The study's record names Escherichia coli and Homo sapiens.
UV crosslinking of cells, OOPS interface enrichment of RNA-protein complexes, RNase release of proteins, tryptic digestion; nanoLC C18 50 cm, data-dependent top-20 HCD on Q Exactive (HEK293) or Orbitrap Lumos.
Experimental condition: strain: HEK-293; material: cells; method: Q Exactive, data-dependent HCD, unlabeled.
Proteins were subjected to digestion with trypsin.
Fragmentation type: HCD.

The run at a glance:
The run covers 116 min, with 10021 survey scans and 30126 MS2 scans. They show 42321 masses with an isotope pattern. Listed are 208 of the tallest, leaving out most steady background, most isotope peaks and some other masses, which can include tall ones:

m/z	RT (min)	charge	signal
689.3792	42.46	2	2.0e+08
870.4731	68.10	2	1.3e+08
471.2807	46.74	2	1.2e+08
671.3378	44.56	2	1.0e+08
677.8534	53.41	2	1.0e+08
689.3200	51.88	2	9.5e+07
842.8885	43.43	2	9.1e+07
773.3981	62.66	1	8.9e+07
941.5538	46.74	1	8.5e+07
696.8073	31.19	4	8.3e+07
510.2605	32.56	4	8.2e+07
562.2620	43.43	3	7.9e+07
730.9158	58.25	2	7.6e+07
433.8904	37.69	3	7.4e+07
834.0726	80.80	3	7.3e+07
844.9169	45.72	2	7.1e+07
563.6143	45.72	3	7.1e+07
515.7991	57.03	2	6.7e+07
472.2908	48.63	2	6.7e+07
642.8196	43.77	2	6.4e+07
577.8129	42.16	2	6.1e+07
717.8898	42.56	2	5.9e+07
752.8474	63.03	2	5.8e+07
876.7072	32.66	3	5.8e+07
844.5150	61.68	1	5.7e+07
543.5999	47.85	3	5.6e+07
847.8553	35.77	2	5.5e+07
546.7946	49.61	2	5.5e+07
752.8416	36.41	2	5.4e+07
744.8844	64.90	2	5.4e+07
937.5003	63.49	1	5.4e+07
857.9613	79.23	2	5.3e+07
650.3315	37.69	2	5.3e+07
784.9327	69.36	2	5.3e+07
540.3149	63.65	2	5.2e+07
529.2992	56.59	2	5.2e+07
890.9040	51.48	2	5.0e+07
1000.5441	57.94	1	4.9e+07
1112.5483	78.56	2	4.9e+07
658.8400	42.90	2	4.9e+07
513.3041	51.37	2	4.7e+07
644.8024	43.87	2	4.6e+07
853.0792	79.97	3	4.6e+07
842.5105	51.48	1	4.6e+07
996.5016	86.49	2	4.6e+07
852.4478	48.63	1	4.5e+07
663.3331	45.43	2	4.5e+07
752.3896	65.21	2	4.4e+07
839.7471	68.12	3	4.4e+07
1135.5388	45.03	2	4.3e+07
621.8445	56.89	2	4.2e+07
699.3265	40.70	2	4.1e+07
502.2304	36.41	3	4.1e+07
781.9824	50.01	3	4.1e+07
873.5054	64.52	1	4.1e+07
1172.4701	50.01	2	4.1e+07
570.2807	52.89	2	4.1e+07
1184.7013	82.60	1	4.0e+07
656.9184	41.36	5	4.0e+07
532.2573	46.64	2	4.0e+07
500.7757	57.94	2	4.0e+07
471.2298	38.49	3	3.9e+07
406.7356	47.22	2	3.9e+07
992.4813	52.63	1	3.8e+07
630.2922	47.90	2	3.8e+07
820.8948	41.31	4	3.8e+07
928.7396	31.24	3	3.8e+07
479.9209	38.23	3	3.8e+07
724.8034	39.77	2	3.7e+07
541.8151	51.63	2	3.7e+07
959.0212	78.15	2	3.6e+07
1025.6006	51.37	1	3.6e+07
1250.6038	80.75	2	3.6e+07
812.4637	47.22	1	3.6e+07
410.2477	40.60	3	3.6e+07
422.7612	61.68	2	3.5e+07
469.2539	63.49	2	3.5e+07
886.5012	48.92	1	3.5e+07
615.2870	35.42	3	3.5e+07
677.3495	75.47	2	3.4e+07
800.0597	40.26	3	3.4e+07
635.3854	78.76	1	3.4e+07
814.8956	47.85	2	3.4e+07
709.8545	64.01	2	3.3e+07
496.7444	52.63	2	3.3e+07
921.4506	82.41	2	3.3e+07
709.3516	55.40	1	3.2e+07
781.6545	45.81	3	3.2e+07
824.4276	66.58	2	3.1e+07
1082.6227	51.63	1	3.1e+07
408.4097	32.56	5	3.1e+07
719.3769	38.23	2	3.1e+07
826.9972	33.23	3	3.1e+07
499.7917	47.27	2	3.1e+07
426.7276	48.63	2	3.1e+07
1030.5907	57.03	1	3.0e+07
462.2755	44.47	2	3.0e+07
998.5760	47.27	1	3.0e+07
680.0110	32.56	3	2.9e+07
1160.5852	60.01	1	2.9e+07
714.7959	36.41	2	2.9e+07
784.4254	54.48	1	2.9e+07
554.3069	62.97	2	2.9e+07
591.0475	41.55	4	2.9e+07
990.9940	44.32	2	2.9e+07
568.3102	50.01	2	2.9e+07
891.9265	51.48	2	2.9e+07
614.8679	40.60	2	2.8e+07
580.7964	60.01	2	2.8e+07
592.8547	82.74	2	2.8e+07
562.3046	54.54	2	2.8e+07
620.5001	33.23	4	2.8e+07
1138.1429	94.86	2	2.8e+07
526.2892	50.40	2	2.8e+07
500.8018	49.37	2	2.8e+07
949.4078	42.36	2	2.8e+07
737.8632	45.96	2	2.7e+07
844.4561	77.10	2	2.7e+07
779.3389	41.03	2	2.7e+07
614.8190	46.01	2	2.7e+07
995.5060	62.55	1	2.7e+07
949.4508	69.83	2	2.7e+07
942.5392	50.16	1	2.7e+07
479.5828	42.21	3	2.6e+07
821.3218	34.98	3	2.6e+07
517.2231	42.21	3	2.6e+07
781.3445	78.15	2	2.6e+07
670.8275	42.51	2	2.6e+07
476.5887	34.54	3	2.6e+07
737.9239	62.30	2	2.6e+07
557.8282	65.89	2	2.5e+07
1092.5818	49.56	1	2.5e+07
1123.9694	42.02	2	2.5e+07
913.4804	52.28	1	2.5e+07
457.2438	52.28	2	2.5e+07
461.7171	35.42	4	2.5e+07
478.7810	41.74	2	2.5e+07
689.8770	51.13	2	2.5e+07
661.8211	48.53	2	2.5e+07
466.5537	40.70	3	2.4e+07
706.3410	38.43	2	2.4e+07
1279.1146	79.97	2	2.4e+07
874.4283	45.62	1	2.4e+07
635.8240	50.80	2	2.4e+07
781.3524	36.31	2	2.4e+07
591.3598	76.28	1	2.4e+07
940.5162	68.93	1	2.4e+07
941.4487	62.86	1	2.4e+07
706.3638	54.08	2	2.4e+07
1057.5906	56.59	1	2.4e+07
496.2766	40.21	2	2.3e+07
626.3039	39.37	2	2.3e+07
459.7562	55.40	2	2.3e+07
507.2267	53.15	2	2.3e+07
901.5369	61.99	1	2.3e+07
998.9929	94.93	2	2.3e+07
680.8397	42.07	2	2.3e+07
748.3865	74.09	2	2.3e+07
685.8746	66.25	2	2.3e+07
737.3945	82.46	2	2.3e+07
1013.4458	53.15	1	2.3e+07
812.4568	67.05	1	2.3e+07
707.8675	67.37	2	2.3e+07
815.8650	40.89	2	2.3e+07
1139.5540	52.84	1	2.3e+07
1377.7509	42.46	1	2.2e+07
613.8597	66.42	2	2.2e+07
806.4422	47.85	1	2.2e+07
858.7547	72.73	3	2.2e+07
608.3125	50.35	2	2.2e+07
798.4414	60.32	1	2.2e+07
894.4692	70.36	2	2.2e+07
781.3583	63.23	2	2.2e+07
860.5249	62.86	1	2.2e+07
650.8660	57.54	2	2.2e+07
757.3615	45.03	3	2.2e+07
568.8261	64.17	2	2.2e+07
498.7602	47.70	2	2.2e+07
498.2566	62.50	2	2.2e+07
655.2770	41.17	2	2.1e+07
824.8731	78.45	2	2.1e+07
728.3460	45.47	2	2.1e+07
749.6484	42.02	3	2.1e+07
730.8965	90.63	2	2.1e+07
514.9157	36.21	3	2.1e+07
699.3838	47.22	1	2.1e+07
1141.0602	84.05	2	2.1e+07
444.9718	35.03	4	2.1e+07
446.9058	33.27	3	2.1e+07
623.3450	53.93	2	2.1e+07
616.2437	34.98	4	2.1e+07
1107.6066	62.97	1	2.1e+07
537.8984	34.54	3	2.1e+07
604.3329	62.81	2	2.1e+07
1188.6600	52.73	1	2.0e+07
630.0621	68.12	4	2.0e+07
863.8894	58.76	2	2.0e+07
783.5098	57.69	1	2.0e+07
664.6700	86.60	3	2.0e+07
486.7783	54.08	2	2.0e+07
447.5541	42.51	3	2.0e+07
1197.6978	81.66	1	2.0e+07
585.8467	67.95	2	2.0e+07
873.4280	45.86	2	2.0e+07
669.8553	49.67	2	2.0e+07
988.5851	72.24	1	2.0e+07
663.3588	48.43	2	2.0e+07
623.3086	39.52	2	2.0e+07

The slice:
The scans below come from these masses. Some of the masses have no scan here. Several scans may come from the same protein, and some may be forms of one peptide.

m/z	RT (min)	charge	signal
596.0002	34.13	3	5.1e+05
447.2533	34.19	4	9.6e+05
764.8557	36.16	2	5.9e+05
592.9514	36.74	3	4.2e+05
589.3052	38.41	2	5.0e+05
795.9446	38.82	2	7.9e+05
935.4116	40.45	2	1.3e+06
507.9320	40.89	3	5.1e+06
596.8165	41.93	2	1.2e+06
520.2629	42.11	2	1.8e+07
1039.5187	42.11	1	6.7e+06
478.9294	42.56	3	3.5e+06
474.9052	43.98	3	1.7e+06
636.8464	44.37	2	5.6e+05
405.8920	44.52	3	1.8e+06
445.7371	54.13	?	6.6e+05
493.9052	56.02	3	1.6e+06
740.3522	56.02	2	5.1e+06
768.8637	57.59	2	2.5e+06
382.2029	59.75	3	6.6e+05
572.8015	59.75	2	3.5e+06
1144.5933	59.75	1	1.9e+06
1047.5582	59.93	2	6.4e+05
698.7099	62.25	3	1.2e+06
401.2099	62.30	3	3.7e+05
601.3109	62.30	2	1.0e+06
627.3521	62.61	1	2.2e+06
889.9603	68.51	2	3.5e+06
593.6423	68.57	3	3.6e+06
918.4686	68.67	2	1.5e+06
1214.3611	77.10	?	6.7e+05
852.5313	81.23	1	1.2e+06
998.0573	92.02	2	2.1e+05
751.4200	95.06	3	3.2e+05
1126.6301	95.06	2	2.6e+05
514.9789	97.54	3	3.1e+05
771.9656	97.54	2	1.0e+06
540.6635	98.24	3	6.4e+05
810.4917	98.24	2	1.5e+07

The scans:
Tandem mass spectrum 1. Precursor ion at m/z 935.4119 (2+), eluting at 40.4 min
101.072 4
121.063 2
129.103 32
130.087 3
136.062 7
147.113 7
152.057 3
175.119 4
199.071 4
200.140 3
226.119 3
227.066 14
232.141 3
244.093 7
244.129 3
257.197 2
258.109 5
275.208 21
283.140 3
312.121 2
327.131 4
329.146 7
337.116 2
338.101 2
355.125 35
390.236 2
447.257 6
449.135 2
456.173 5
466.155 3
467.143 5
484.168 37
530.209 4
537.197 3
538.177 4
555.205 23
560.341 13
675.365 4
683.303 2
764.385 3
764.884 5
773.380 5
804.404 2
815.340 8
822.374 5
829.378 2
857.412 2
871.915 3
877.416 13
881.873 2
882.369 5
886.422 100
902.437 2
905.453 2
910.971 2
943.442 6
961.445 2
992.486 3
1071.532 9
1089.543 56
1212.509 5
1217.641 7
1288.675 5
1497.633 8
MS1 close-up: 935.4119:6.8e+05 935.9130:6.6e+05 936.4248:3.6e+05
Labelled peaks: none made
Candidate: none found

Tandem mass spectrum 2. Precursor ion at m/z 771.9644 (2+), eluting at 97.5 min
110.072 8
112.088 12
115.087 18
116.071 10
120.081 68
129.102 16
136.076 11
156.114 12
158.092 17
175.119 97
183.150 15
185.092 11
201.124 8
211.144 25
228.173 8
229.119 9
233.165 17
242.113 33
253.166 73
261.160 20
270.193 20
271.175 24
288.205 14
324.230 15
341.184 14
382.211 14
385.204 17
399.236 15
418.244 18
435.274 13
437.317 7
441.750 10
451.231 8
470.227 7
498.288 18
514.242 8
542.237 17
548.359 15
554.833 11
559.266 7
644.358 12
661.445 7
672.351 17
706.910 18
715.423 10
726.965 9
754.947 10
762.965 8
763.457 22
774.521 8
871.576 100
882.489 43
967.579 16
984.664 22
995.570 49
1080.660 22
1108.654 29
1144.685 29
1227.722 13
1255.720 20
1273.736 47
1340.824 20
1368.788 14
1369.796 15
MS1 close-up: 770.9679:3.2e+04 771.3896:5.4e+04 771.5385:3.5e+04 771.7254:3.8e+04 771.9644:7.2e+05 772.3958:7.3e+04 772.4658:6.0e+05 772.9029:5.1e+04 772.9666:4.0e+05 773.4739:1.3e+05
Labelled peaks:
175.119: y1 +R
288.205: y2 +L
435.274: y3 +F
548.359: y4 +I
661.445: y5 +I
774.521: y6 +L
871.576: y7 +P
984.664: y8 +L
1144.685: y9 +C(+57.02)
1273.736: y10 +E
715.423: y11++ +R
270.193: b2 +LR
399.236: b3 +E
559.266: b4 +C(+57.02)
672.351: b5 +L
385.204: b6++ +P
882.489: b7 +L
441.750: b7++
995.570: b8 +I
498.288: b8++
1108.654: b9 +I
554.833: b9++
1255.720: b10 +F
1368.788: b11 +L
158.092: y1-NH3
271.175: y2-NH3
418.244: y3-NH3
706.910: y11-NH3++
253.166: b2-NH3
382.211: b3-NH3
542.237: b4-NH3
644.358: a5
967.579: a8
1080.660: a9
762.965: parent-H2O++
763.457: parent-NH3++
183.150: internal LP-CO
211.144: internal LP
233.165: internal IF-CO
261.160: internal IF
324.230: internal LPL
112.088: imm(R-NH3)
120.081: imm(F)
1369.796: b11 M+1
Candidate: LREC(+57.02)LPLIIFLR
Reliability: 99%
Other possibilities: none close
Source protein: Small ribosomal subunit protein eS4, X isoform (RPS4X, P62701, Homo sapiens)

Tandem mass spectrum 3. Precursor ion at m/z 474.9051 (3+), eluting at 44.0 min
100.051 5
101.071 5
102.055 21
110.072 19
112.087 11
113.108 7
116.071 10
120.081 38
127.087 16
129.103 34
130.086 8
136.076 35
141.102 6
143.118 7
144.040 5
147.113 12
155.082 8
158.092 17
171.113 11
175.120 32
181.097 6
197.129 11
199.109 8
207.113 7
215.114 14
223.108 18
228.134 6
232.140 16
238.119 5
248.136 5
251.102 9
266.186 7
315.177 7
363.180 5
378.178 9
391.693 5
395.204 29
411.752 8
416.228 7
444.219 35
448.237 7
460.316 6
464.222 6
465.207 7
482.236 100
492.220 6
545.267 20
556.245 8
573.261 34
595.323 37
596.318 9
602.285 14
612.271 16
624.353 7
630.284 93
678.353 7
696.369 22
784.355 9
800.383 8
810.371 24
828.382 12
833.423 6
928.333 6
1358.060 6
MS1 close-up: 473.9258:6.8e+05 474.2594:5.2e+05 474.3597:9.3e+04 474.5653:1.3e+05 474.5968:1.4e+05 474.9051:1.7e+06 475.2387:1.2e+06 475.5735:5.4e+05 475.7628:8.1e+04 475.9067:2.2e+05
Labelled peaks:
175.120: y1 +R
232.140: y2 +G
395.204: y3 +Y
482.236: y4 +S
595.323: y5 +L
696.369: y6 +T
315.177: b2 +(+57.02)-RT
158.092: b2++
444.219: b3 +E
573.261: b4 +E
630.284: b5 +G
828.382: b7 +PT
215.114: y2-NH3
378.178: y3-NH3
464.222: y4-H2O
465.207: y4-NH3
678.353: y6-H2O
833.423: y8-NH3
612.271: b5-H2O
810.371: b7-H2O
416.228: a3
545.267: a4
602.285: a5
127.087: internal GP-CO
155.082: internal GP
171.113: internal PT-CO
181.097: internal PT-H2O
199.109: internal PT
223.108: internal SY-CO
251.102: internal SY
102.055: imm(E)
112.087: imm(R-NH3)
136.076: imm(Y)
Candidate: (+57.02)-RTEEGPTLSYGR
Reliability: 70%
Other possibilities: another sequence or form (30%)
Source protein: Matrin-3 (MATR3, P43243, Homo sapiens), if the peptide is right

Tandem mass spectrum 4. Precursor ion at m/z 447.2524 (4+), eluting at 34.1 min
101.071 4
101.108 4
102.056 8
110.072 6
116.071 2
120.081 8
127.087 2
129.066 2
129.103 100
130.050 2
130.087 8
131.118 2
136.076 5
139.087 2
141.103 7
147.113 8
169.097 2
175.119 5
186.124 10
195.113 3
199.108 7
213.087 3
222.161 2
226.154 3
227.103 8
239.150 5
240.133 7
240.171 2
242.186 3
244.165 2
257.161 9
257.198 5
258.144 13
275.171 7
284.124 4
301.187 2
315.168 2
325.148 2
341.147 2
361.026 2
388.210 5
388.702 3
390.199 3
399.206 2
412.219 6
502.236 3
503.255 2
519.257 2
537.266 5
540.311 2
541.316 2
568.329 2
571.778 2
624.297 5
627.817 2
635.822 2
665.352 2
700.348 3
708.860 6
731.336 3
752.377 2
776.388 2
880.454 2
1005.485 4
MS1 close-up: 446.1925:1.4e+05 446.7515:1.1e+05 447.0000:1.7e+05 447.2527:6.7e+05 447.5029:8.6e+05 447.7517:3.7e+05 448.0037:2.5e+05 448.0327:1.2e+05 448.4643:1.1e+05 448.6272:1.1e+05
Labelled peaks:
147.113: y1 +K
275.171: y2 +Q
390.199: y3 +D
537.266: y4 +F
503.255: y8++
708.860: y12++
242.186: b2 +IK
129.103: y1-H2O
130.087: y1-NH3
257.161: y2-H2O
258.144: y2-NH3
519.257: y4-H2O
776.388: y6-NH3
388.210: y6-H2O++
388.702: y6-NH3++
700.348: y12-NH3++
284.124: internal PEG
315.168: internal EGK
341.147: internal PDQ
412.219: internal KPEG
624.297: internal PEGKPD
731.336: internal PDQKFD
101.071: imm(Q)
101.108: imm(K)
102.056: imm(E)
120.081: imm(F)
Candidate: IKKPEGKPDQKFDQK
Reliability: 99%
Other possibilities: none close
Source protein: Matrin-3 (MATR3, P43243, Homo sapiens)

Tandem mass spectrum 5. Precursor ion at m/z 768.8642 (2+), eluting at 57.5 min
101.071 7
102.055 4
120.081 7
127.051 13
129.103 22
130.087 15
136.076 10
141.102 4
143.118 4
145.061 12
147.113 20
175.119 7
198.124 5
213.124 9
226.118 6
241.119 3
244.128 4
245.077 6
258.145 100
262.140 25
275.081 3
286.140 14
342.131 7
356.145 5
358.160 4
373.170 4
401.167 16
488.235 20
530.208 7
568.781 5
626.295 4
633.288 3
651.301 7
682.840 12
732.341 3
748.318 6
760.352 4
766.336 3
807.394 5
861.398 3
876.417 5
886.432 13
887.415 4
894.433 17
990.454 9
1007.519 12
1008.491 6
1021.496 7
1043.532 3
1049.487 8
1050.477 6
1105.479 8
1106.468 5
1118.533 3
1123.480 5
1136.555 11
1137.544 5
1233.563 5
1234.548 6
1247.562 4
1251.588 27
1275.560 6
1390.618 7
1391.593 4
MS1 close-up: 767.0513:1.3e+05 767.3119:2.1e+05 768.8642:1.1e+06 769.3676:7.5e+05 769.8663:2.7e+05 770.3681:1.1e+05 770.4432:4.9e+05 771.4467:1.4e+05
Labelled peaks:
147.113: y1 +K
262.140: y2 +D
488.235: y4 +PE
651.301: y5 +Y
807.394: y6 +R
894.433: y7 +S
1007.519: y8 +L
1136.555: y9 +E
568.781: y9++
1251.588: y10 +D
626.295: y10++
682.840: y11++ +L
286.140: b2 +(+57.02)-DL
401.167: b3 +D
530.208: b4 +E
886.432: b7 +LSR
1049.487: b8 +Y
1390.618: b11 +PED
129.103: y1-H2O
130.087: y1-NH3
244.128: y2-H2O
633.288: y5-H2O
876.417: y7-H2O
1118.533: y9-H2O
1233.563: y10-H2O
1234.548: y10-NH3
145.061: a1
258.145: a2
373.170: a3
1021.496: a8
760.352: parent-NH3++
245.077: internal DE
342.131: internal PED
358.160: internal LDE
102.055: imm(E)
136.076: imm(Y)
Candidate: (+57.02)-DLDELSRYPEDK
Reliability: 80%
Other possibilities: D(+57.02)LDELSRYPEDK (5%)
The site of the modification is ambiguous.
Source protein: Matrin-3 (MATR3, P43243, Homo sapiens)

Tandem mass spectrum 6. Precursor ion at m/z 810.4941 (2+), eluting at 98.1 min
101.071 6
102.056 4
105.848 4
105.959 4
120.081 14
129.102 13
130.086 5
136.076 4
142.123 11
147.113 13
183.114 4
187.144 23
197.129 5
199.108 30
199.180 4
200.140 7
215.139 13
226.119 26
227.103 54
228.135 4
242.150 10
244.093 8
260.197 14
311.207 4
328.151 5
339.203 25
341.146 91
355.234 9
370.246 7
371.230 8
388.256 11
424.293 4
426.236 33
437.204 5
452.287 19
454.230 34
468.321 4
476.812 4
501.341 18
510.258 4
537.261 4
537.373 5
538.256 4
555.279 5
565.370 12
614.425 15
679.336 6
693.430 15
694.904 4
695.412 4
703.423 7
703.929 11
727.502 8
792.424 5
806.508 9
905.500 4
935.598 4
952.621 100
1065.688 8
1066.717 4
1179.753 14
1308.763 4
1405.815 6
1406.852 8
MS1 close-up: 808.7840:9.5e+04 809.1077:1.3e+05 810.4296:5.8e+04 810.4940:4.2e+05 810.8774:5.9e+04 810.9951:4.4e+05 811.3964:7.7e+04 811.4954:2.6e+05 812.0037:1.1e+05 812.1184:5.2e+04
Labelled peaks:
147.113: y1 +K
260.197: y2 +L
388.256: y3 +Q
501.341: y4 +L
614.425: y5 +L
727.502: y6 +I
952.621: y8 +PQ
476.812: y8++
1179.753: y10 +NL
703.423: y12++ +PE
215.139: b2 +IT
555.279: b5 +PEN
129.102: y1-H2O
130.086: y1-NH3
370.246: y3-H2O
371.230: y3-NH3
935.598: y8-NH3
694.904: y12-NH3++
197.129: b2-H2O
537.261: b5-H2O
538.256: b5-NH3
187.144: a2
328.151: internal TPE
339.203: internal LPQ
341.146: internal PEN
355.234: internal QIL
452.287: internal LPQI
454.230: internal PENL
468.321: internal QILL
565.370: internal PQILL
693.430: internal PQILLQ
101.071: imm(Q)
102.056: imm(E)
703.929: y12++ M+1
Candidate: ITPENLPQILLQLK
Reliability: 99%
Other possibilities: none close
Source protein: Matrin-3 (MATR3, P43243, Homo sapiens)

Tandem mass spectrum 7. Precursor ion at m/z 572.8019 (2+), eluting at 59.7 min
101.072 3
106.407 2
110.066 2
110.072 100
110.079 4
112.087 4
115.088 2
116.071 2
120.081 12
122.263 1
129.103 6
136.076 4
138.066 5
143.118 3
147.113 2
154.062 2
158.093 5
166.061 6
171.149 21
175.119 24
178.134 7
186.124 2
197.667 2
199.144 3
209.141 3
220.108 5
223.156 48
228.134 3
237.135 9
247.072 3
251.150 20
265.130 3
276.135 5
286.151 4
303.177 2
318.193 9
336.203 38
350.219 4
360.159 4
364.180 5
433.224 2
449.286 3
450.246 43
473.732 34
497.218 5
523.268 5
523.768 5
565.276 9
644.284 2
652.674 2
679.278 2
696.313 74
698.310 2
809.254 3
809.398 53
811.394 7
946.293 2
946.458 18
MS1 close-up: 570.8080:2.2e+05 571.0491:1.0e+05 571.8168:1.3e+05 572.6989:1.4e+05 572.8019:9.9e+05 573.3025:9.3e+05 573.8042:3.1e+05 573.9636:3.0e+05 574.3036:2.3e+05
Labelled peaks:
175.119: y1 +R
303.177: y2 +Q
450.246: y3 +F
565.276: y4 +D
696.313: y5 +M
809.398: y6 +I
946.458: y7 +H
473.732: y7++
523.268: y8++ +V
199.144: b2 +VV
336.203: b3 +H
449.286: b4 +I
158.093: y1-NH3
286.151: y2-NH3
433.224: y3-NH3
318.193: b3-H2O
171.149: a2
209.141: internal VH-CO
223.156: internal HI-CO
237.135: internal VH
251.150: internal HI
276.135: internal FQ
350.219: internal VHI
360.159: internal IMD
497.218: internal HIMD
101.072: imm(Q)
110.072: imm(H)
112.087: imm(R-NH3)
120.081: imm(F)
523.768: y8++ M+1
Candidate: VVHIMDFQR
Reliability: 99%
Other possibilities: none close
Source protein: Matrin-3 (MATR3, P43243, Homo sapiens)

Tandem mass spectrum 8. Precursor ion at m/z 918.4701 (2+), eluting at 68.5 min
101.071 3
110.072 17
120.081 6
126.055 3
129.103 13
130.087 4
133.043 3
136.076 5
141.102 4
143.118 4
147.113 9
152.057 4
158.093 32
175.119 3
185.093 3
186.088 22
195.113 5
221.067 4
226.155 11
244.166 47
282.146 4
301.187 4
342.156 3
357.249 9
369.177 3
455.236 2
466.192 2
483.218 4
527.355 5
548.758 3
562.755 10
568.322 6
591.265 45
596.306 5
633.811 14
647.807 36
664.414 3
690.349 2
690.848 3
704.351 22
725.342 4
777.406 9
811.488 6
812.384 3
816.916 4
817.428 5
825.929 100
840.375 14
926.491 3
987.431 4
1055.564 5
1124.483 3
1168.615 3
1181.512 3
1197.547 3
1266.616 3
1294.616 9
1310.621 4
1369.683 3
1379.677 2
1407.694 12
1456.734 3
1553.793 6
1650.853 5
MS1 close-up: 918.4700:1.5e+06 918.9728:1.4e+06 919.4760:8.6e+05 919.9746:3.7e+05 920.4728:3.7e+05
Labelled peaks:
147.113: y1 +K
244.166: y2 +P
357.249: y3 +L
527.355: y5 +GL
664.414: y6 +H
811.488: y7 +F
1055.564: y9 +ED
1456.734: y13
1553.793: y14 +P
777.406: y14++
1650.853: y15 +P
825.929: y15++
186.088: b2 +(+57.02)-GA
129.103: y1-H2O
130.087: y1-NH3
226.155: y2-H2O
816.916: y15-H2O++
158.093: a2
185.093: internal PS
195.113: internal PP
282.146: internal PPS
342.156: internal FHG
369.177: internal PPSS
483.218: internal PPSSN
596.306: internal PPSSNI
110.072: imm(H)
120.081: imm(F)
Candidate: (+57.02)-GAPPSSNIEDFHGLLPK
Reliability: 75%
Other possibilities: another sequence or form (25%)
Source protein: Matrin-3 (MATR3, P43243, Homo sapiens), if the peptide is right

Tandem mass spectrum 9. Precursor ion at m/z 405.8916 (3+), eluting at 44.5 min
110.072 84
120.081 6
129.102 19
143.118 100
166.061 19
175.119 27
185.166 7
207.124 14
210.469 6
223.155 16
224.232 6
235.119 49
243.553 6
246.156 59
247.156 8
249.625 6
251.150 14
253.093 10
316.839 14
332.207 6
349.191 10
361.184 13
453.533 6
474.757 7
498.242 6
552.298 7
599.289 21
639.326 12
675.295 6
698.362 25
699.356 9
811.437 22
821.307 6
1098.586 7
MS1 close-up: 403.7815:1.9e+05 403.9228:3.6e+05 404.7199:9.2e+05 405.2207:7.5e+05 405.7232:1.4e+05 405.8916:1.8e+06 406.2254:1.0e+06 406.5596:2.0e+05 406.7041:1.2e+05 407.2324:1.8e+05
Labelled peaks:
175.119: y1 +R
246.156: y2 +A
361.184: y3 +D
498.242: y4 +H
249.625: y4++
599.289: y5 +T
698.362: y6 +V
811.437: y7 +L
474.757: y8++ +H
316.839: y8+++
349.191: y9+++ +P
143.118: a2
207.124: internal PH-CO
223.155: internal HL-CO
235.119: internal PH
251.150: internal HL
253.093: internal HD
110.072: imm(H)
Candidate: GIPHLVTHDAR
Reliability: 99%
Other possibilities: none close
Source protein: Small ribosomal subunit protein eS4, X isoform (RPS4X, P62701, Homo sapiens) (or a close relative)

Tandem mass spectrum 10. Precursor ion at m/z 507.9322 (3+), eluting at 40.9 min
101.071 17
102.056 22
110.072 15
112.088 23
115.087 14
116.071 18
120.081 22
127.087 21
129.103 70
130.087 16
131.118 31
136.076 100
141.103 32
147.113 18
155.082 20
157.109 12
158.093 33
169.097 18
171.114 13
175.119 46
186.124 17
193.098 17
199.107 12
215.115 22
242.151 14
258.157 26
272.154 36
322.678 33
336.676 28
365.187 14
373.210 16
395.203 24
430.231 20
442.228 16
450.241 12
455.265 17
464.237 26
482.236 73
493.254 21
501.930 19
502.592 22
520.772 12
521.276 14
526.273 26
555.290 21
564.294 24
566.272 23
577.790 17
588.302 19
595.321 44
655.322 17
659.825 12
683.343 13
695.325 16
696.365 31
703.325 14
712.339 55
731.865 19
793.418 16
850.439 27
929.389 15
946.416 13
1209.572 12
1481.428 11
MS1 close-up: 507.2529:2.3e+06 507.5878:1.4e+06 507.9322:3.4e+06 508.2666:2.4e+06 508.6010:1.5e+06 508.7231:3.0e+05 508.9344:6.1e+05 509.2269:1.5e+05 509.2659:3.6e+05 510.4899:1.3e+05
Labelled peaks:
175.119: y1 +R
395.203: y3 +YG
482.236: y4 +S
595.321: y5 +L
696.365: y6 +T
793.418: y7 +P
850.439: y8 +G
1209.572: y11 +TEE
683.343: y12++ +R
157.109: b2++ +RR
272.154: b4++ +TE
336.676: b5++ +E
365.187: b6++ +G
464.237: b8++ +PT
520.772: b9++ +L
564.294: b10++ +S
158.093: y1-NH3
215.115: y2-NH3
526.273: b4-NH3
655.322: b5-NH3
712.339: b6-NH3
555.290: b10-H2O++
501.930: parent-H2O+++
127.087: internal GP-CO
155.082: internal GP
171.114: internal PT-CO
199.107: internal PT
258.157: internal RT
102.056: imm(E)
112.088: imm(R-NH3)
136.076: imm(Y)
521.276: b9++ M+1
Candidate: RRTEEGPTLSYGR
Reliability: 99%
Other possibilities: none close
Source protein: Matrin-3 (MATR3, P43243, Homo sapiens)

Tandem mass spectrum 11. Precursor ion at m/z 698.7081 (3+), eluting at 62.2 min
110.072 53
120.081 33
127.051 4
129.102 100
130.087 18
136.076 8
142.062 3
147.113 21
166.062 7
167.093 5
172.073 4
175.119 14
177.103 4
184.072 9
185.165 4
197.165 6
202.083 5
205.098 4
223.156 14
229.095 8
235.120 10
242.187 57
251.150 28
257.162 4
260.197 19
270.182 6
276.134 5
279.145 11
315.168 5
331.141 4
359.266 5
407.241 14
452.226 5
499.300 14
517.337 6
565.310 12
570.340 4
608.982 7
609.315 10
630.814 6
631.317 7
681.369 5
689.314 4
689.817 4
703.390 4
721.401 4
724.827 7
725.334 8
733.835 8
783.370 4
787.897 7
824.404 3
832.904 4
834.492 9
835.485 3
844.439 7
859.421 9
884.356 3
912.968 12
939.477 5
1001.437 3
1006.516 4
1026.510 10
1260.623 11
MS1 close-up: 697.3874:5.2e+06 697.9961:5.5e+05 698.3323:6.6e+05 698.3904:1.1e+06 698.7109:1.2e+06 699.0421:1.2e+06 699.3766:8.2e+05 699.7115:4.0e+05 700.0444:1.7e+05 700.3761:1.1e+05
Labelled peaks:
147.113: y1 +K
260.197: y2 +L
359.266: y3 +V
517.337: y5 +SA
939.477: y9
1026.510: y10 +S
1260.623: y12 +PH
630.814: y12++
787.897: y15++ +SNL
844.439: y16++ +L
912.968: y17++ +H
608.982: y17+++
270.182: b2 +(+57.02)-VI
407.241: b3 +H
721.401: b6 +LSN
834.492: b7 +L
832.904: b15++
130.087: y1-NH3
703.390: b6-H2O
859.421: b16-H2O++
129.102: a1
242.187: a2
184.072: internal SN-H2O
202.083: internal SN
223.156: internal IH-CO
235.120: internal PH
251.150: internal IH
315.168: internal LSN
452.226: internal HLSN
110.072: imm(H)
136.076: imm(Y)
609.315: y17+++ M+1
631.317: y12++ M+1
Candidate: (+57.02)-VIHLSNLPHSGYSDSAVLK
Reliability: 70%
Other possibilities: another sequence or form (30%)
Source protein: Matrin-3 (MATR3, P43243, Homo sapiens), if the peptide is right

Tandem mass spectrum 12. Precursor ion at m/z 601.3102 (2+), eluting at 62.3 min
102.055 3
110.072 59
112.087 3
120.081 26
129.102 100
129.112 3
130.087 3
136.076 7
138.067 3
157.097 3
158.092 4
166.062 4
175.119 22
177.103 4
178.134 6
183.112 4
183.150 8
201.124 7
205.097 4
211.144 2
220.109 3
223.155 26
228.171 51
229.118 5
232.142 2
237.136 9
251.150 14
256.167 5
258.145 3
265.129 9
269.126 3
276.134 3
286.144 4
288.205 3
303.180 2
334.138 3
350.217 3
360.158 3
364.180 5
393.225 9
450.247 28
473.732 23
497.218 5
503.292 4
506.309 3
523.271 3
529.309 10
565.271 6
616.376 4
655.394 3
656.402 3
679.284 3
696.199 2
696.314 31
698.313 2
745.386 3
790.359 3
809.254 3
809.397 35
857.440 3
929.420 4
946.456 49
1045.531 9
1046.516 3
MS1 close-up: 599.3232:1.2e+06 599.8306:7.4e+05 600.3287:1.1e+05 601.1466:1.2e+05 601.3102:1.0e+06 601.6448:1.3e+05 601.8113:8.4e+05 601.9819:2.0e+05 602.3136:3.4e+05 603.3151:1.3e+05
Against scan 7, the neutral mass is about 57.02 Da heavier. The peaks in common include scan 7's y2, y3, y4, y5, y6, y7, y7++ and y8++. Moved by the same mass: scan 7's b2 to 256.167, b3 to 393.225, b4 to 506.309.
Labelled peaks:
175.119: y1 +R
303.180: y2 +Q
450.247: y3 +F
565.271: y4 +D
696.314: y5 +M
809.397: y6 +I
946.456: y7 +H
473.732: y7++
1045.531: y8 +V
523.271: y8++
157.097: b1 +(+57.02)-V
256.167: b2 +V
393.225: b3 +H
506.309: b4 +I
158.092: y1-NH3
679.284: y5-NH3
929.420: y7-NH3
129.102: a1
228.171: a2
223.155: internal HI-CO
237.136: internal VH
251.150: internal HI
276.134: internal FQ
350.217: internal VHI
360.158: internal IMD
497.218: internal HIMD
110.072: imm(H)
112.087: imm(R-NH3)
120.081: imm(F)
129.112: imm(R)
Candidate: (+57.02)-VVHIMDFQR
Reliability: 85%
Other possibilities: another sequence or form (15%)
Source protein: Matrin-3 (MATR3, P43243, Homo sapiens)

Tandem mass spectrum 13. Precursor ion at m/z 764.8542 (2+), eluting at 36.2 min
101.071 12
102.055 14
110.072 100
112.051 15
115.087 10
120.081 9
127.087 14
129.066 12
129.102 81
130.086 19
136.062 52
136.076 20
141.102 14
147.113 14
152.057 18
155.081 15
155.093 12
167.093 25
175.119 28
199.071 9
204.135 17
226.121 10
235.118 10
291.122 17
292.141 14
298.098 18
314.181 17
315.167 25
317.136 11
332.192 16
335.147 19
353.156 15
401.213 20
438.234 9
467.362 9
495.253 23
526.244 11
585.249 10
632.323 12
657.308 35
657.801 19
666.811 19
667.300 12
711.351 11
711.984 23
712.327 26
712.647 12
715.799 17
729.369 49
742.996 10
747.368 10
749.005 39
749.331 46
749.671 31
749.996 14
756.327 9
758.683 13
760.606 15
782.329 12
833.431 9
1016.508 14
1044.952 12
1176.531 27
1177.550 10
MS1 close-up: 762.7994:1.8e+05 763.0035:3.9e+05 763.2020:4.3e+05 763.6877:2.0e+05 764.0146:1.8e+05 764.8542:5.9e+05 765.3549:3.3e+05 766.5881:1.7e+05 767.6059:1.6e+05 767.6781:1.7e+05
Labelled peaks: none made
Candidate: not identified

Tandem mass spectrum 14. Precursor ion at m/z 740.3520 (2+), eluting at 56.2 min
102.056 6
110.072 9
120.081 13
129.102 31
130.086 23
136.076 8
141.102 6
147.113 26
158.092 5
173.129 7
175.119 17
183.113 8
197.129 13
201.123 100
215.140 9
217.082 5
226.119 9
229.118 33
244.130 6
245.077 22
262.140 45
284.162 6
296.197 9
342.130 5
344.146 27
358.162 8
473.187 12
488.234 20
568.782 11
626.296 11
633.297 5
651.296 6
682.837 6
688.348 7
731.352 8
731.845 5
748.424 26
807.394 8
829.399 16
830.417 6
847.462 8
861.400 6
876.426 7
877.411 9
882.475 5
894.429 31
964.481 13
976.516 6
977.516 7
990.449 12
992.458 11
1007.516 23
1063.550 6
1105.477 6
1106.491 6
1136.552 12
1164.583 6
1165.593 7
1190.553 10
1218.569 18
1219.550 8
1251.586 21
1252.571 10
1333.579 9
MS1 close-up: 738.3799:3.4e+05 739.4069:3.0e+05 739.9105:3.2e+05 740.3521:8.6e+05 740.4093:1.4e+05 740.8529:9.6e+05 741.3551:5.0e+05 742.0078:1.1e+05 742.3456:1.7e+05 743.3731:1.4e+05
Labelled peaks:
147.113: y1 +K
262.140: y2 +D
488.234: y4 +PE
651.296: y5 +Y
807.394: y6 +R
894.429: y7 +S
1007.516: y8 +L
1136.552: y9 +E
568.782: y9++
1251.586: y10 +D
626.296: y10++
682.837: y11++ +L
229.118: b2 +DL
344.146: b3 +D
473.187: b4 +E
829.399: b7 +LSR
992.458: b8 +Y
1218.569: b10 +PE
1333.579: b11 +D
129.102: y1-H2O
130.086: y1-NH3
244.130: y2-H2O
876.426: y7-H2O
877.411: y7-NH3
201.123: a2
731.352: parent-H2O++
731.845: parent-NH3++
217.082: internal DE-CO
245.077: internal DE
342.130: internal PED
358.162: internal LDE
102.056: imm(E)
136.076: imm(Y)
Candidate: DLDELSRYPEDK
Reliability: 99%
Other possibilities: none close
Source protein: Matrin-3 (MATR3, P43243, Homo sapiens)

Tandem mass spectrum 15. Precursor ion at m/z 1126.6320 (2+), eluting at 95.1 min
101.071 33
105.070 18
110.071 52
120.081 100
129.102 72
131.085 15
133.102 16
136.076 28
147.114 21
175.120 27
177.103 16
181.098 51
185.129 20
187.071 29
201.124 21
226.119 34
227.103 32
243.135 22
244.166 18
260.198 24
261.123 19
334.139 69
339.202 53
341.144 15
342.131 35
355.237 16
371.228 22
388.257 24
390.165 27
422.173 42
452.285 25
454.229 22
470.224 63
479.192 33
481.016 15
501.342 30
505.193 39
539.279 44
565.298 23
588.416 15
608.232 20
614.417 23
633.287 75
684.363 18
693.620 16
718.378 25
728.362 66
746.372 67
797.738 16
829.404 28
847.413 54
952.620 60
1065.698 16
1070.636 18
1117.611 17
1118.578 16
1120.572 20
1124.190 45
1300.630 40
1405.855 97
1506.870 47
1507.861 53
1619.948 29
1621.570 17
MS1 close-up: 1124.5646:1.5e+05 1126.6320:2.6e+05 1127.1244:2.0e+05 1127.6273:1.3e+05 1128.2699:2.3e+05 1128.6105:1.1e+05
Compared with scan 6, the neutral mass is about 632.28 Da heavier. The peaks in common include scan 6's y1, y2, y3, y4, y5 and y8. Moved by the same mass: that scan's b2 to 847.413 (b7 here).
Labelled peaks:
147.114: y1 +K
260.198: y2 +L
388.257: y3 +Q
501.342: y4 +L
614.417: y5 +L
952.620: y8 +PQI
1065.698: y9 +L
1405.855: y12 +PEN
1506.870: y13 +T
1619.948: y14 +I
261.123: b2 +YP
390.165: b3 +E
505.193: b4 +D
633.287: b5 +K
746.372: b6 +I
847.413: b7 +T
1300.630: b11
129.102: y1-H2O
371.228: y3-NH3
728.362: b6-H2O
829.404: b7-H2O
718.378: a6
1117.611: parent-H2O++
339.202: internal LPQ
341.144: internal PEN
342.131: internal PED
452.285: internal LPQI
454.229: internal PENL
470.224: internal PEDK
101.071: imm(Q)
136.076: imm(Y)
1507.861: y13 M+1
Candidate: YPEDKITPENLPQILLQLK
Reliability: 99%
Other possibilities: none close
Source protein: Matrin-3 (MATR3, P43243, Homo sapiens)

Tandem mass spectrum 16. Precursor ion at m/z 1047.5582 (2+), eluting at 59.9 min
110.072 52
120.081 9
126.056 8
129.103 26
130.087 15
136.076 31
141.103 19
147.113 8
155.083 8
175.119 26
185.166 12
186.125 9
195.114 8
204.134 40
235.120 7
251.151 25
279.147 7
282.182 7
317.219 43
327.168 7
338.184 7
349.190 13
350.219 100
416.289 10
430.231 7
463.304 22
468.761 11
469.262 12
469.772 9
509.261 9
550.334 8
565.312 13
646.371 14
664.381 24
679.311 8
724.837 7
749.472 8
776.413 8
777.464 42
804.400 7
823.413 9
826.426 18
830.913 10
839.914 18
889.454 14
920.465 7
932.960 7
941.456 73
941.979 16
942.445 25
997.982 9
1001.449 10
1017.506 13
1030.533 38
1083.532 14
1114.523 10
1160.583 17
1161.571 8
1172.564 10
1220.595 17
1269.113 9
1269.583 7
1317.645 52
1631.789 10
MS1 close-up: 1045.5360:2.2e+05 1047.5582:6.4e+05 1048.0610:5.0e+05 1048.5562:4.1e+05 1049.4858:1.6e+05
Labelled peaks: none made
Candidate: no reliable match

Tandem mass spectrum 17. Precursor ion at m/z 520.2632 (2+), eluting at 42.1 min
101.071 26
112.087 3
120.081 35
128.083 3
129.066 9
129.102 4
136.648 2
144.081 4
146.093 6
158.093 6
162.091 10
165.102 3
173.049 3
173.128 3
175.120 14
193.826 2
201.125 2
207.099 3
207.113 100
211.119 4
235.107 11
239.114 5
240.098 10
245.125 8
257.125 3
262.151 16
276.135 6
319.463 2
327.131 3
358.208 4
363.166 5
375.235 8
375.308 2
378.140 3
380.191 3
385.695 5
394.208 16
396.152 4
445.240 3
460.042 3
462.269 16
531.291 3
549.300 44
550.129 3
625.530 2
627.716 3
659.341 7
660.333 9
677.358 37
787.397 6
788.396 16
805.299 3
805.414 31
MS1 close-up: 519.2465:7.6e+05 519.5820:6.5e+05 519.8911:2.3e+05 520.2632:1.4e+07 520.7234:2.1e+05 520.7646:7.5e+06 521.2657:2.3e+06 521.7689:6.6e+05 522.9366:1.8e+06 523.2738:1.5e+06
Labelled peaks:
175.120: y1 +R
262.151: y2 +S
375.235: y3 +L
462.269: y4 +S
549.300: y5 +S
677.358: y6 +Q
805.414: y7 +Q
235.107: b2 +SF
363.166: b3 +Q
158.093: y1-NH3
245.125: y2-NH3
358.208: y3-NH3
445.240: y4-NH3
531.291: y5-H2O
659.341: y6-H2O
660.333: y6-NH3
788.396: y7-NH3
394.208: y7-H2O++
207.113: a2
173.128: internal SL-CO
201.125: internal SL
257.125: internal QQ
276.135: internal FQ
101.071: imm(Q)
112.087: imm(R-NH3)
120.081: imm(F)
Candidate: SFQQSSLSR
Reliability: 99%
Other possibilities: none close
Source protein: Matrin-3 (MATR3, P43243, Homo sapiens)

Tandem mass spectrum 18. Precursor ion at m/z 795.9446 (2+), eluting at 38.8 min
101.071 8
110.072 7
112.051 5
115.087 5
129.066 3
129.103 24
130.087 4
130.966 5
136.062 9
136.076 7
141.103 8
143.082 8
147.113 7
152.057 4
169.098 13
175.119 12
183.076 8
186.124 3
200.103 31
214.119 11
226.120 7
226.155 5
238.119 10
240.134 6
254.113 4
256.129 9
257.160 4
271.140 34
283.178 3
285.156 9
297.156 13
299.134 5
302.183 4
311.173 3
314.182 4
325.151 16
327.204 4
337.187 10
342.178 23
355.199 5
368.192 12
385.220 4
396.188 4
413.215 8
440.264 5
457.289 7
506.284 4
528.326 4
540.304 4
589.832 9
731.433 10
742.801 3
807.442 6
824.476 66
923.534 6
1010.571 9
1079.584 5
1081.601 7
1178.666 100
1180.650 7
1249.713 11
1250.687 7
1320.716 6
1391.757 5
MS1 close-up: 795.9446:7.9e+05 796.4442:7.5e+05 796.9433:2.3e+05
Labelled peaks:
175.119: y1 +R
457.289: y3 +PK(+57.02)
528.326: y4 +A
824.476: y7 +PAQ
923.534: y8 +V
1010.571: y9 +S
1178.666: y11 +PA
589.832: y11++
1249.713: y12 +A
200.103: b2 +AQ
271.140: b3 +A
342.178: b4 +A
413.215: b5 +A
440.264: y3-NH3
807.442: y7-NH3
183.076: b2-NH3
254.113: b3-NH3
325.151: b4-NH3
396.188: b5-NH3
314.182: a4
385.220: a5
115.087: internal AA-CO
141.103: internal AP-CO
143.082: internal AA
169.098: internal AP
214.119: internal AAA
238.119: internal PAS-H2O
240.134: internal AAP
256.129: internal PAS
283.178: internal PK(+57.02)
297.156: internal PAQ
311.173: internal AAAP
355.199: internal PASV
368.192: internal PAQA
101.071: imm(Q)
Candidate: AQAAAPASVPAQAPK(+57.02)R
Reliability: 75%
Other possibilities: another sequence or form (25%)
Source protein: Large ribosomal subunit protein eL29 (RPL29, P47914, Homo sapiens), if the peptide is right

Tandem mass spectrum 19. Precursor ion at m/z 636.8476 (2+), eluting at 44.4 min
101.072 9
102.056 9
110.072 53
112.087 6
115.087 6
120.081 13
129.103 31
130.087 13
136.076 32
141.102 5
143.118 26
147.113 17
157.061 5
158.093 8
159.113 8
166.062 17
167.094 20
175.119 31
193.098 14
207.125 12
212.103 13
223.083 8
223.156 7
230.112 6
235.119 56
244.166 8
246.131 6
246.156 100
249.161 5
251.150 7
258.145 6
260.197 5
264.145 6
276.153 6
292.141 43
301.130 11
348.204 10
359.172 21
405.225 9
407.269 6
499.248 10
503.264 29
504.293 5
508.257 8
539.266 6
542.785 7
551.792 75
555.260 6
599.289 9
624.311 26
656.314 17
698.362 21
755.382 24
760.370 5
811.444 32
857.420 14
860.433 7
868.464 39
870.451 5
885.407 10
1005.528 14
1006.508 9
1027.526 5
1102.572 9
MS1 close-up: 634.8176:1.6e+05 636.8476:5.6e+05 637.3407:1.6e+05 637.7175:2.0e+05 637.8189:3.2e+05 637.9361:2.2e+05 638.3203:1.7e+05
Relative to scan 9, the neutral mass is about 57.03 Da heavier. The peaks in common include that scan's y1 and y2. Shifted by that mass, divided by the ion's charge: scan 9's y4 to 555.260, y5 to 656.314, y6 to 755.382, y7 to 868.464, y8++ to 503.264.
Labelled peaks:
175.119: y1 +R
246.156: y2 +A
555.260: y4 +H(+57.02)D
656.314: y5 +T
755.382: y6 +V
868.464: y7 +L
1005.528: y8 +H
503.264: y8++
1102.572: y9 +P
551.792: y9++
405.225: b4
1027.526: b9
158.093: y1-NH3
542.785: y9-H2O++
143.118: a2
207.125: internal PH-CO
223.156: internal HL-CO
235.119: internal PH
251.150: internal HL
348.204: internal IPH
110.072: imm(H)
112.087: imm(R-NH3)
Candidate: GIPHLVTH(+57.02)DAR
Reliability: 60%
Other possibilities: GIPHLVTHD(+57.02)AR (15%); another sequence or form (25%)
The site of the modification is ambiguous.
Source protein: Small ribosomal subunit protein eS4, X isoform (RPS4X, P62701, Homo sapiens) (or a close relative), if the peptide is right

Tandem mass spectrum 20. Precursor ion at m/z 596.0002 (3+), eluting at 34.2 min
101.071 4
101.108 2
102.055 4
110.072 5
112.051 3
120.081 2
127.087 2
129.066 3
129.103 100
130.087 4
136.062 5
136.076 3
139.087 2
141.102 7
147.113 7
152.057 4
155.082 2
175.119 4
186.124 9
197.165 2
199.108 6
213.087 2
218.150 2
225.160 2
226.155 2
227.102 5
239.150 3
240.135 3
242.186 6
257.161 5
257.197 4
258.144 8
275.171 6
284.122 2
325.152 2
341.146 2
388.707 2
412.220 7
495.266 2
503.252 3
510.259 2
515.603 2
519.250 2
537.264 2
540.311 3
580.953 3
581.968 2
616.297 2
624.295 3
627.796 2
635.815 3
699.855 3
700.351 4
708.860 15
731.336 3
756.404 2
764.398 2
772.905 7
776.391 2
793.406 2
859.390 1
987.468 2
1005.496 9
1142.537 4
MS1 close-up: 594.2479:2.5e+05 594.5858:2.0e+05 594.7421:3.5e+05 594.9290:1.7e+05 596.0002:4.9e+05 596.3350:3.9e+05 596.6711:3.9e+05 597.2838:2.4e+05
The same neutral mass as scan 4, in a different charge state and at about the same time. The peaks in common include that scan's b2, y1, y2, y4, y8++ and y12++.
Labelled peaks:
147.113: y1 +K
275.171: y2 +Q
537.264: y4 +FD
793.406: y6 +QK
1005.496: y8 +PD
503.252: y8++
708.860: y12++
772.905: y13++ +K
515.603: y13+++
242.186: b2 +IK
756.404: b13++
129.103: y1-H2O
130.087: y1-NH3
257.161: y2-H2O
258.144: y2-NH3
519.250: y4-H2O
776.391: y6-NH3
388.707: y6-NH3++
699.855: y12-H2O++
700.351: y12-NH3++
764.398: y13-NH3++
225.160: b2-NH3
284.122: internal PEG
341.146: internal PDQ
412.220: internal KPEG
624.295: internal PEGKPD
731.336: internal PDQKFD
101.071: imm(Q)
101.108: imm(K)
102.055: imm(E)
120.081: imm(F)
Candidate: IKKPEGKPDQKFDQK
Reliability: 99%
Other possibilities: none close
Source protein: Matrin-3 (MATR3, P43243, Homo sapiens)

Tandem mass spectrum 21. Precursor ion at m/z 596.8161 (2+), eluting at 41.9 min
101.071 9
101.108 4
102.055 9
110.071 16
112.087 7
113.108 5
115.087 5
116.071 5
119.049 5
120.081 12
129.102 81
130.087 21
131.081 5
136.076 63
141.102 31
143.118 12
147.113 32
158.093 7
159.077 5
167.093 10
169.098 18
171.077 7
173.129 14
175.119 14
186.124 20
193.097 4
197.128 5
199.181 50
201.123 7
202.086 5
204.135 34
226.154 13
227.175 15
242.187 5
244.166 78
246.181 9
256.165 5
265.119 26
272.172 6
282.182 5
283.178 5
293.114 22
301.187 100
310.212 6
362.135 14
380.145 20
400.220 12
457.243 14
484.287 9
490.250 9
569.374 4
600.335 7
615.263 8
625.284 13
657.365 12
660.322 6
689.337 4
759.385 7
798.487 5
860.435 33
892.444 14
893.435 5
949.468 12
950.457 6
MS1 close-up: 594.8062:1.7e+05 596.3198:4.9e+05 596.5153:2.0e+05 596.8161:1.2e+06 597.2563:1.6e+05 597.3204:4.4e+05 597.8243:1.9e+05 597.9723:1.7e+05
Labelled peaks:
147.113: y1 +K
244.166: y2 +P
293.114: b2 +YE
380.145: b3 +S
949.468: b8
129.102: y1-H2O
130.087: y1-NH3
226.154: y2-H2O
362.135: b3-H2O
265.119: a2
457.243: internal K(+57.02)GVD
101.108: imm(K)
102.055: imm(E)
136.076: imm(Y)
Candidate: YESLK(+57.02)GVDPK
Reliability: 30%
Other possibilities: YESLKGVD(+57.02)PK (10%); another sequence or form (60%)
The site of the modification is ambiguous.
Source protein: Large ribosomal subunit protein eL29 (RPL29, P47914, Homo sapiens), if the peptide is right

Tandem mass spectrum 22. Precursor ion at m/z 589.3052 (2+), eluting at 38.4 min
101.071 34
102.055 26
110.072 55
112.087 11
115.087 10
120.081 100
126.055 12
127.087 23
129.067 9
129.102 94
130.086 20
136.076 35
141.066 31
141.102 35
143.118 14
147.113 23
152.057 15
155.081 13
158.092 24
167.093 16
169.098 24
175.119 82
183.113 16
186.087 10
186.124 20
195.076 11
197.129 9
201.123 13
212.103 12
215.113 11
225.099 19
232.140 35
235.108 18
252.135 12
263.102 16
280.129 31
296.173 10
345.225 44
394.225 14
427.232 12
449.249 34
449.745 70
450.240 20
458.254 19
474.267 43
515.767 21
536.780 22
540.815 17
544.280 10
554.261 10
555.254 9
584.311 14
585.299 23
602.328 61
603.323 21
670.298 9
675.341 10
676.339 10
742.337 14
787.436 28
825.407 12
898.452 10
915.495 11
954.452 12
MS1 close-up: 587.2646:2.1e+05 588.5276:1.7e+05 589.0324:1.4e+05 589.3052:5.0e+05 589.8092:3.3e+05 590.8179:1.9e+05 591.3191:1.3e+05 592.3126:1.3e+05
Labelled peaks:
175.119: y1 +R
232.140: y2 +G
345.225: y3 +L
474.267: y4 +E
602.328: y5 +Q
787.436: y6 +K(+57.02)
394.225: y6++
915.495: y7 +Q
458.254: y7++
515.767: y8++ +D
263.102: b2 +FD
158.092: y1-NH3
215.113: y2-NH3
584.311: y5-H2O
585.299: y5-NH3
449.249: y7-H2O++
449.745: y7-NH3++
280.129: b4-NH3++
235.108: a2
101.071: imm(Q)
102.055: imm(E)
112.087: imm(R-NH3)
120.081: imm(F)
Candidate: FDQK(+57.02)QELGR
Reliability: 90%
Other possibilities: none close
Source protein: Matrin-3 (MATR3, P43243, Homo sapiens)

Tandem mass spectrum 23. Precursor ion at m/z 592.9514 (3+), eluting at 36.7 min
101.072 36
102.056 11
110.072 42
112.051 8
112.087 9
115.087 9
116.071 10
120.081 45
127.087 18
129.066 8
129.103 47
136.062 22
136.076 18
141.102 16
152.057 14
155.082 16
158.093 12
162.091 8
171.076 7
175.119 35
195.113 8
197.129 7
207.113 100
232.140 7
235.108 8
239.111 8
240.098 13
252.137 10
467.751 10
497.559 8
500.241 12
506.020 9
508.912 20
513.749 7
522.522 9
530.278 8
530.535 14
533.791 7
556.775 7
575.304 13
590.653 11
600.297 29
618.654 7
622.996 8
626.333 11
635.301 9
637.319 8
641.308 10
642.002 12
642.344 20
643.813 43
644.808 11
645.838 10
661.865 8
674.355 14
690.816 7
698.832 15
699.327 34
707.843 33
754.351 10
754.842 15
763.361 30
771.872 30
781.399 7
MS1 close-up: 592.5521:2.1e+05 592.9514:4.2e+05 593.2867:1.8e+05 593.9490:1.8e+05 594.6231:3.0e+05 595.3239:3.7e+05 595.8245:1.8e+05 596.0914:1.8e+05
Labelled peaks:
175.119: y1 +R
232.140: y2 +G
641.308: y6
500.241: y9++ +SRD
556.775: y10++ +L
600.297: y11++ +S
643.813: y12++ +S
707.843: y13++ +Q
771.872: y14++ +Q
235.108: b2 +SF
158.093: y1-NH3
635.301: y12-NH3++
698.832: y13-H2O++
699.327: y13-NH3++
763.361: y14-NH3++
207.113: a2
101.072: imm(Q)
110.072: imm(H)
112.087: imm(R-NH3)
120.081: imm(F)
Candidate: SFQQSSLSRDSQGHGR
Reliability: 99%
Other possibilities: none close
Source protein: Matrin-3 (MATR3, P43243, Homo sapiens)

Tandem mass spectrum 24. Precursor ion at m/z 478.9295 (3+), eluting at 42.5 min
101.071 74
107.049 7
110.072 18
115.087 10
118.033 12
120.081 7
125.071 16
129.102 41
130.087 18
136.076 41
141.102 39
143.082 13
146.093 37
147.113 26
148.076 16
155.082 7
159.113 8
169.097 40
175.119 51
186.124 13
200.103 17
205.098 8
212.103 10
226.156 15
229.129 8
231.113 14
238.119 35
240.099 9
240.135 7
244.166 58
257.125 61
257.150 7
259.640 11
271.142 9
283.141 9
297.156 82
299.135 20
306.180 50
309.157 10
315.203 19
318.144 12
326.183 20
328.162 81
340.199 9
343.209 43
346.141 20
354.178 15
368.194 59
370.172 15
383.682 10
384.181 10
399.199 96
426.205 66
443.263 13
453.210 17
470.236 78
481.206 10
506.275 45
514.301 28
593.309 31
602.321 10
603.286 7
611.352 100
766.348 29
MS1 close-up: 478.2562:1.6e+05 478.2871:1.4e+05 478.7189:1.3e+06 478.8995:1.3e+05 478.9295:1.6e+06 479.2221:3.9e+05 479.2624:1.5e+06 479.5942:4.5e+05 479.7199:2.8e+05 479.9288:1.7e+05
Labelled peaks:
147.113: y1 +K
244.166: y2 +P
315.203: y3 +A
443.263: y4 +Q
514.301: y5 +A
611.352: y6 +P
306.180: y6++
257.125: b2 +(+57.02)-AQ
328.162: b3 +A
399.199: b4 +A
470.236: b5 +A
129.102: y1-H2O
130.087: y1-NH3
226.156: y2-H2O
240.099: b2-NH3
453.210: b5-NH3
101.071: a1
229.129: a2
115.087: internal AA-CO
141.102: internal AP-CO
143.082: internal AA
169.097: internal AP
200.103: internal QA
240.135: internal AAP
271.142: internal QAA
297.156: internal PAQ
368.194: internal PAQA
Candidate: (+57.02)-AQAAAPASVPAQAPK
Reliability: 75%
Other possibilities: another sequence or form (25%)
Source protein: Large ribosomal subunit protein eL29 (RPL29, P47914, Homo sapiens), if the peptide is right

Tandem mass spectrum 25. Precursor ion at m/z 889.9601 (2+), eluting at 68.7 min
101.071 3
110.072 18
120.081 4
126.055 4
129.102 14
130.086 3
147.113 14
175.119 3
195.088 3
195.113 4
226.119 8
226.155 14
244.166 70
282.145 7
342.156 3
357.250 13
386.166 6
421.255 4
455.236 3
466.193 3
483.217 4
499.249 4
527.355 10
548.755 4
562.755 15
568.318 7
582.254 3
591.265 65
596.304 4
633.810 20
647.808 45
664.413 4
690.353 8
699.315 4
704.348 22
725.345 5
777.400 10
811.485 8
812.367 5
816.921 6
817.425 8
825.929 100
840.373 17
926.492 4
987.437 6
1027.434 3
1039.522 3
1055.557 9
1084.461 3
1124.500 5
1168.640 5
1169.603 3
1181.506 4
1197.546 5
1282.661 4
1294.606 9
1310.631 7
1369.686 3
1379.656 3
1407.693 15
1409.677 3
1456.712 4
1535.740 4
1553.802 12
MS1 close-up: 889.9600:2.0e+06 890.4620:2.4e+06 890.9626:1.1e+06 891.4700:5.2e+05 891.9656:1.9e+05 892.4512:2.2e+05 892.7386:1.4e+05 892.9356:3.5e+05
Labelled peaks:
147.113: y1 +K
244.166: y2 +P
357.250: y3 +L
527.355: y5 +GL
664.413: y6 +H
811.485: y7 +F
1055.557: y9 +ED
1168.640: y10 +I
1282.661: y11 +N
1553.802: y14 +PSS
777.400: y14++
825.929: y15++ +P
226.119: b3 +GAP
1535.740: b15
129.102: y1-H2O
130.086: y1-NH3
226.155: y2-H2O
816.921: y15-H2O++
817.425: y15-NH3++
101.071: a2
195.088: internal HG
195.113: internal PP
282.145: internal PPS
342.156: internal FHG
386.166: internal PSSN
421.255: internal HGLL
483.217: internal PPSSN
499.249: internal PSSNI
596.304: internal PPSSNI
110.072: imm(H)
120.081: imm(F)
Candidate: GAPPSSNIEDFHGLLPK
Reliability: 99%
Other possibilities: none close
Source protein: Matrin-3 (MATR3, P43243, Homo sapiens)

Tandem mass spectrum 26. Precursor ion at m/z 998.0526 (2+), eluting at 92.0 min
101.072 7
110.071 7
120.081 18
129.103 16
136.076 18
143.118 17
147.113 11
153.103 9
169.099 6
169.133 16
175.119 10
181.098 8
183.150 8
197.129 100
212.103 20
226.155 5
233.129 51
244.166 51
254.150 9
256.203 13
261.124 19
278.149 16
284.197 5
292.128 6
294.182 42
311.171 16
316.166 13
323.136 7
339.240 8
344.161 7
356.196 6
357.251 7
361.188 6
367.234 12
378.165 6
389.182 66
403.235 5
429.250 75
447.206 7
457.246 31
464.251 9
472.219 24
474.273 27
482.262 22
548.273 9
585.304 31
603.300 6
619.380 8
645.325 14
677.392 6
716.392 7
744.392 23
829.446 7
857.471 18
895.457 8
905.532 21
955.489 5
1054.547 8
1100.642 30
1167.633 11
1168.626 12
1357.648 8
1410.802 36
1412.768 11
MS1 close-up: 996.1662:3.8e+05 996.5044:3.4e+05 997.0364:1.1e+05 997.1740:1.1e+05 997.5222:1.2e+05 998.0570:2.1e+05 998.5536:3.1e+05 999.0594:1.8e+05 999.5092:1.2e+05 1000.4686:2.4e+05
Labelled peaks:
147.113: y1 +K
244.166: y2 +P
357.251: y3 +I
619.380: y5 +YV
1100.642: y10
1410.802: y13 +PNV
197.129: b2 +(+26.02)-IG
294.182: b3 +P
457.246: b4 +Y
585.304: b5 +Q
129.103: y1-H2O
226.155: y2-H2O
339.240: y3-H2O
716.392: y6-H2O
169.133: a2
429.250: a4
254.150: internal PVG
311.171: internal PNV
367.234: internal PVGI
378.165: internal DYV
389.182: internal PYQ
482.262: internal PVGID
645.325: internal PVGIDY
101.072: imm(Q)
136.076: imm(Y)
Candidate: (+26.02)-IGPYQPNVPVGIDYVIPK
Reliability: 90%
Other possibilities: none close
Source protein: Matrin-3 (MATR3, P43243, Homo sapiens)

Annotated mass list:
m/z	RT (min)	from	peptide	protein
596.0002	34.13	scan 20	IKKPEGKPDQKFDQK	MATR3
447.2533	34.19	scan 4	IKKPEGKPDQKFDQK	MATR3
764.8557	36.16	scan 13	unknown	-
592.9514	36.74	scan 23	SFQQSSLSRDSQGHGR	MATR3
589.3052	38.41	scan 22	FDQK(+57.02)QELGR	MATR3
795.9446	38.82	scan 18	AQAAAPASVPAQAPK(+57.02)R (uncertain)	RPL29, if the peptide is right
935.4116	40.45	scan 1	unknown	-
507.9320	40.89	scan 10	RRTEEGPTLSYGR	MATR3
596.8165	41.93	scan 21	YESLK(+57.02)GVDPK (only a guess)	RPL29, if the peptide is right
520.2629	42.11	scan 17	SFQQSSLSR	MATR3
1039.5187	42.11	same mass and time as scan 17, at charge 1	SFQQSSLSR	MATR3
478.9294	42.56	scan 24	(+57.02)-AQAAAPASVPAQAPK (uncertain)	RPL29, if the peptide is right
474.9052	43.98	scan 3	(+57.02)-RTEEGPTLSYGR (uncertain)	MATR3, if the peptide is right
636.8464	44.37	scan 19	GIPHLVTH(+57.02)DAR (uncertain)	RPS4X (or a close relative), if the peptide is right
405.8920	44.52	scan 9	GIPHLVTHDAR	RPS4X (or a close relative)
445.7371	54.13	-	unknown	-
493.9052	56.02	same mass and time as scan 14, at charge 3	DLDELSRYPEDK	MATR3
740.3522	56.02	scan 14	DLDELSRYPEDK	MATR3
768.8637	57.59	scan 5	(+57.02)-DLDELSRYPEDK (site uncertain)	MATR3
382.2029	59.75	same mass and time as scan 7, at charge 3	VVHIMDFQR	MATR3
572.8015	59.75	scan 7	VVHIMDFQR	MATR3
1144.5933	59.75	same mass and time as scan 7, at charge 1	VVHIMDFQR	MATR3
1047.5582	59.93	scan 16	unknown	-
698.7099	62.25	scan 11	(+57.02)-VIHLSNLPHSGYSDSAVLK (uncertain)	MATR3, if the peptide is right
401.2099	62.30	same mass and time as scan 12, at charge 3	(+57.02)-VVHIMDFQR	MATR3
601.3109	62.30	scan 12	(+57.02)-VVHIMDFQR	MATR3
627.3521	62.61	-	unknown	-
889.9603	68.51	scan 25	GAPPSSNIEDFHGLLPK	MATR3
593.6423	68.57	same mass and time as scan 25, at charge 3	GAPPSSNIEDFHGLLPK	MATR3
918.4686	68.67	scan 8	(+57.02)-GAPPSSNIEDFHGLLPK (uncertain)	MATR3, if the peptide is right
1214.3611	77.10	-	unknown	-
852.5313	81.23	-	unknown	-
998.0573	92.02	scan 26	(+26.02)-IGPYQPNVPVGIDYVIPK	MATR3
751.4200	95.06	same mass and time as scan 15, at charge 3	YPEDKITPENLPQILLQLK	MATR3
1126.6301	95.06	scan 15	YPEDKITPENLPQILLQLK	MATR3
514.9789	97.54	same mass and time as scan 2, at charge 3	LREC(+57.02)LPLIIFLR	RPS4X
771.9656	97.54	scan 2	LREC(+57.02)LPLIIFLR	RPS4X
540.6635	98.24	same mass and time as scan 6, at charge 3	ITPENLPQILLQLK	MATR3
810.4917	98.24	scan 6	ITPENLPQILLQLK	MATR3

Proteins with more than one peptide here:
- Scans 2 and 9: 2 peptides of Small ribosomal subunit protein eS4, X isoform (RPS4X, P62701, Homo sapiens). These scans cover residues 38-49 and 135-145 of its 263 residues. 1 of the peptides could also come from a close relative. Scan 19 may belong here too.
- Scans 4, 5, 6, 7, 10, 12, 14, 15, 17, 20, 22, 23, 25 and 26: 11 peptides of Matrin-3 (MATR3, P43243, Homo sapiens). These scans cover residues 4-19, 121-146, 148-160, 271-287, 399-407, 477-496 and 781-798 of its 847 residues. Scans 3, 8 and 11 may belong here too.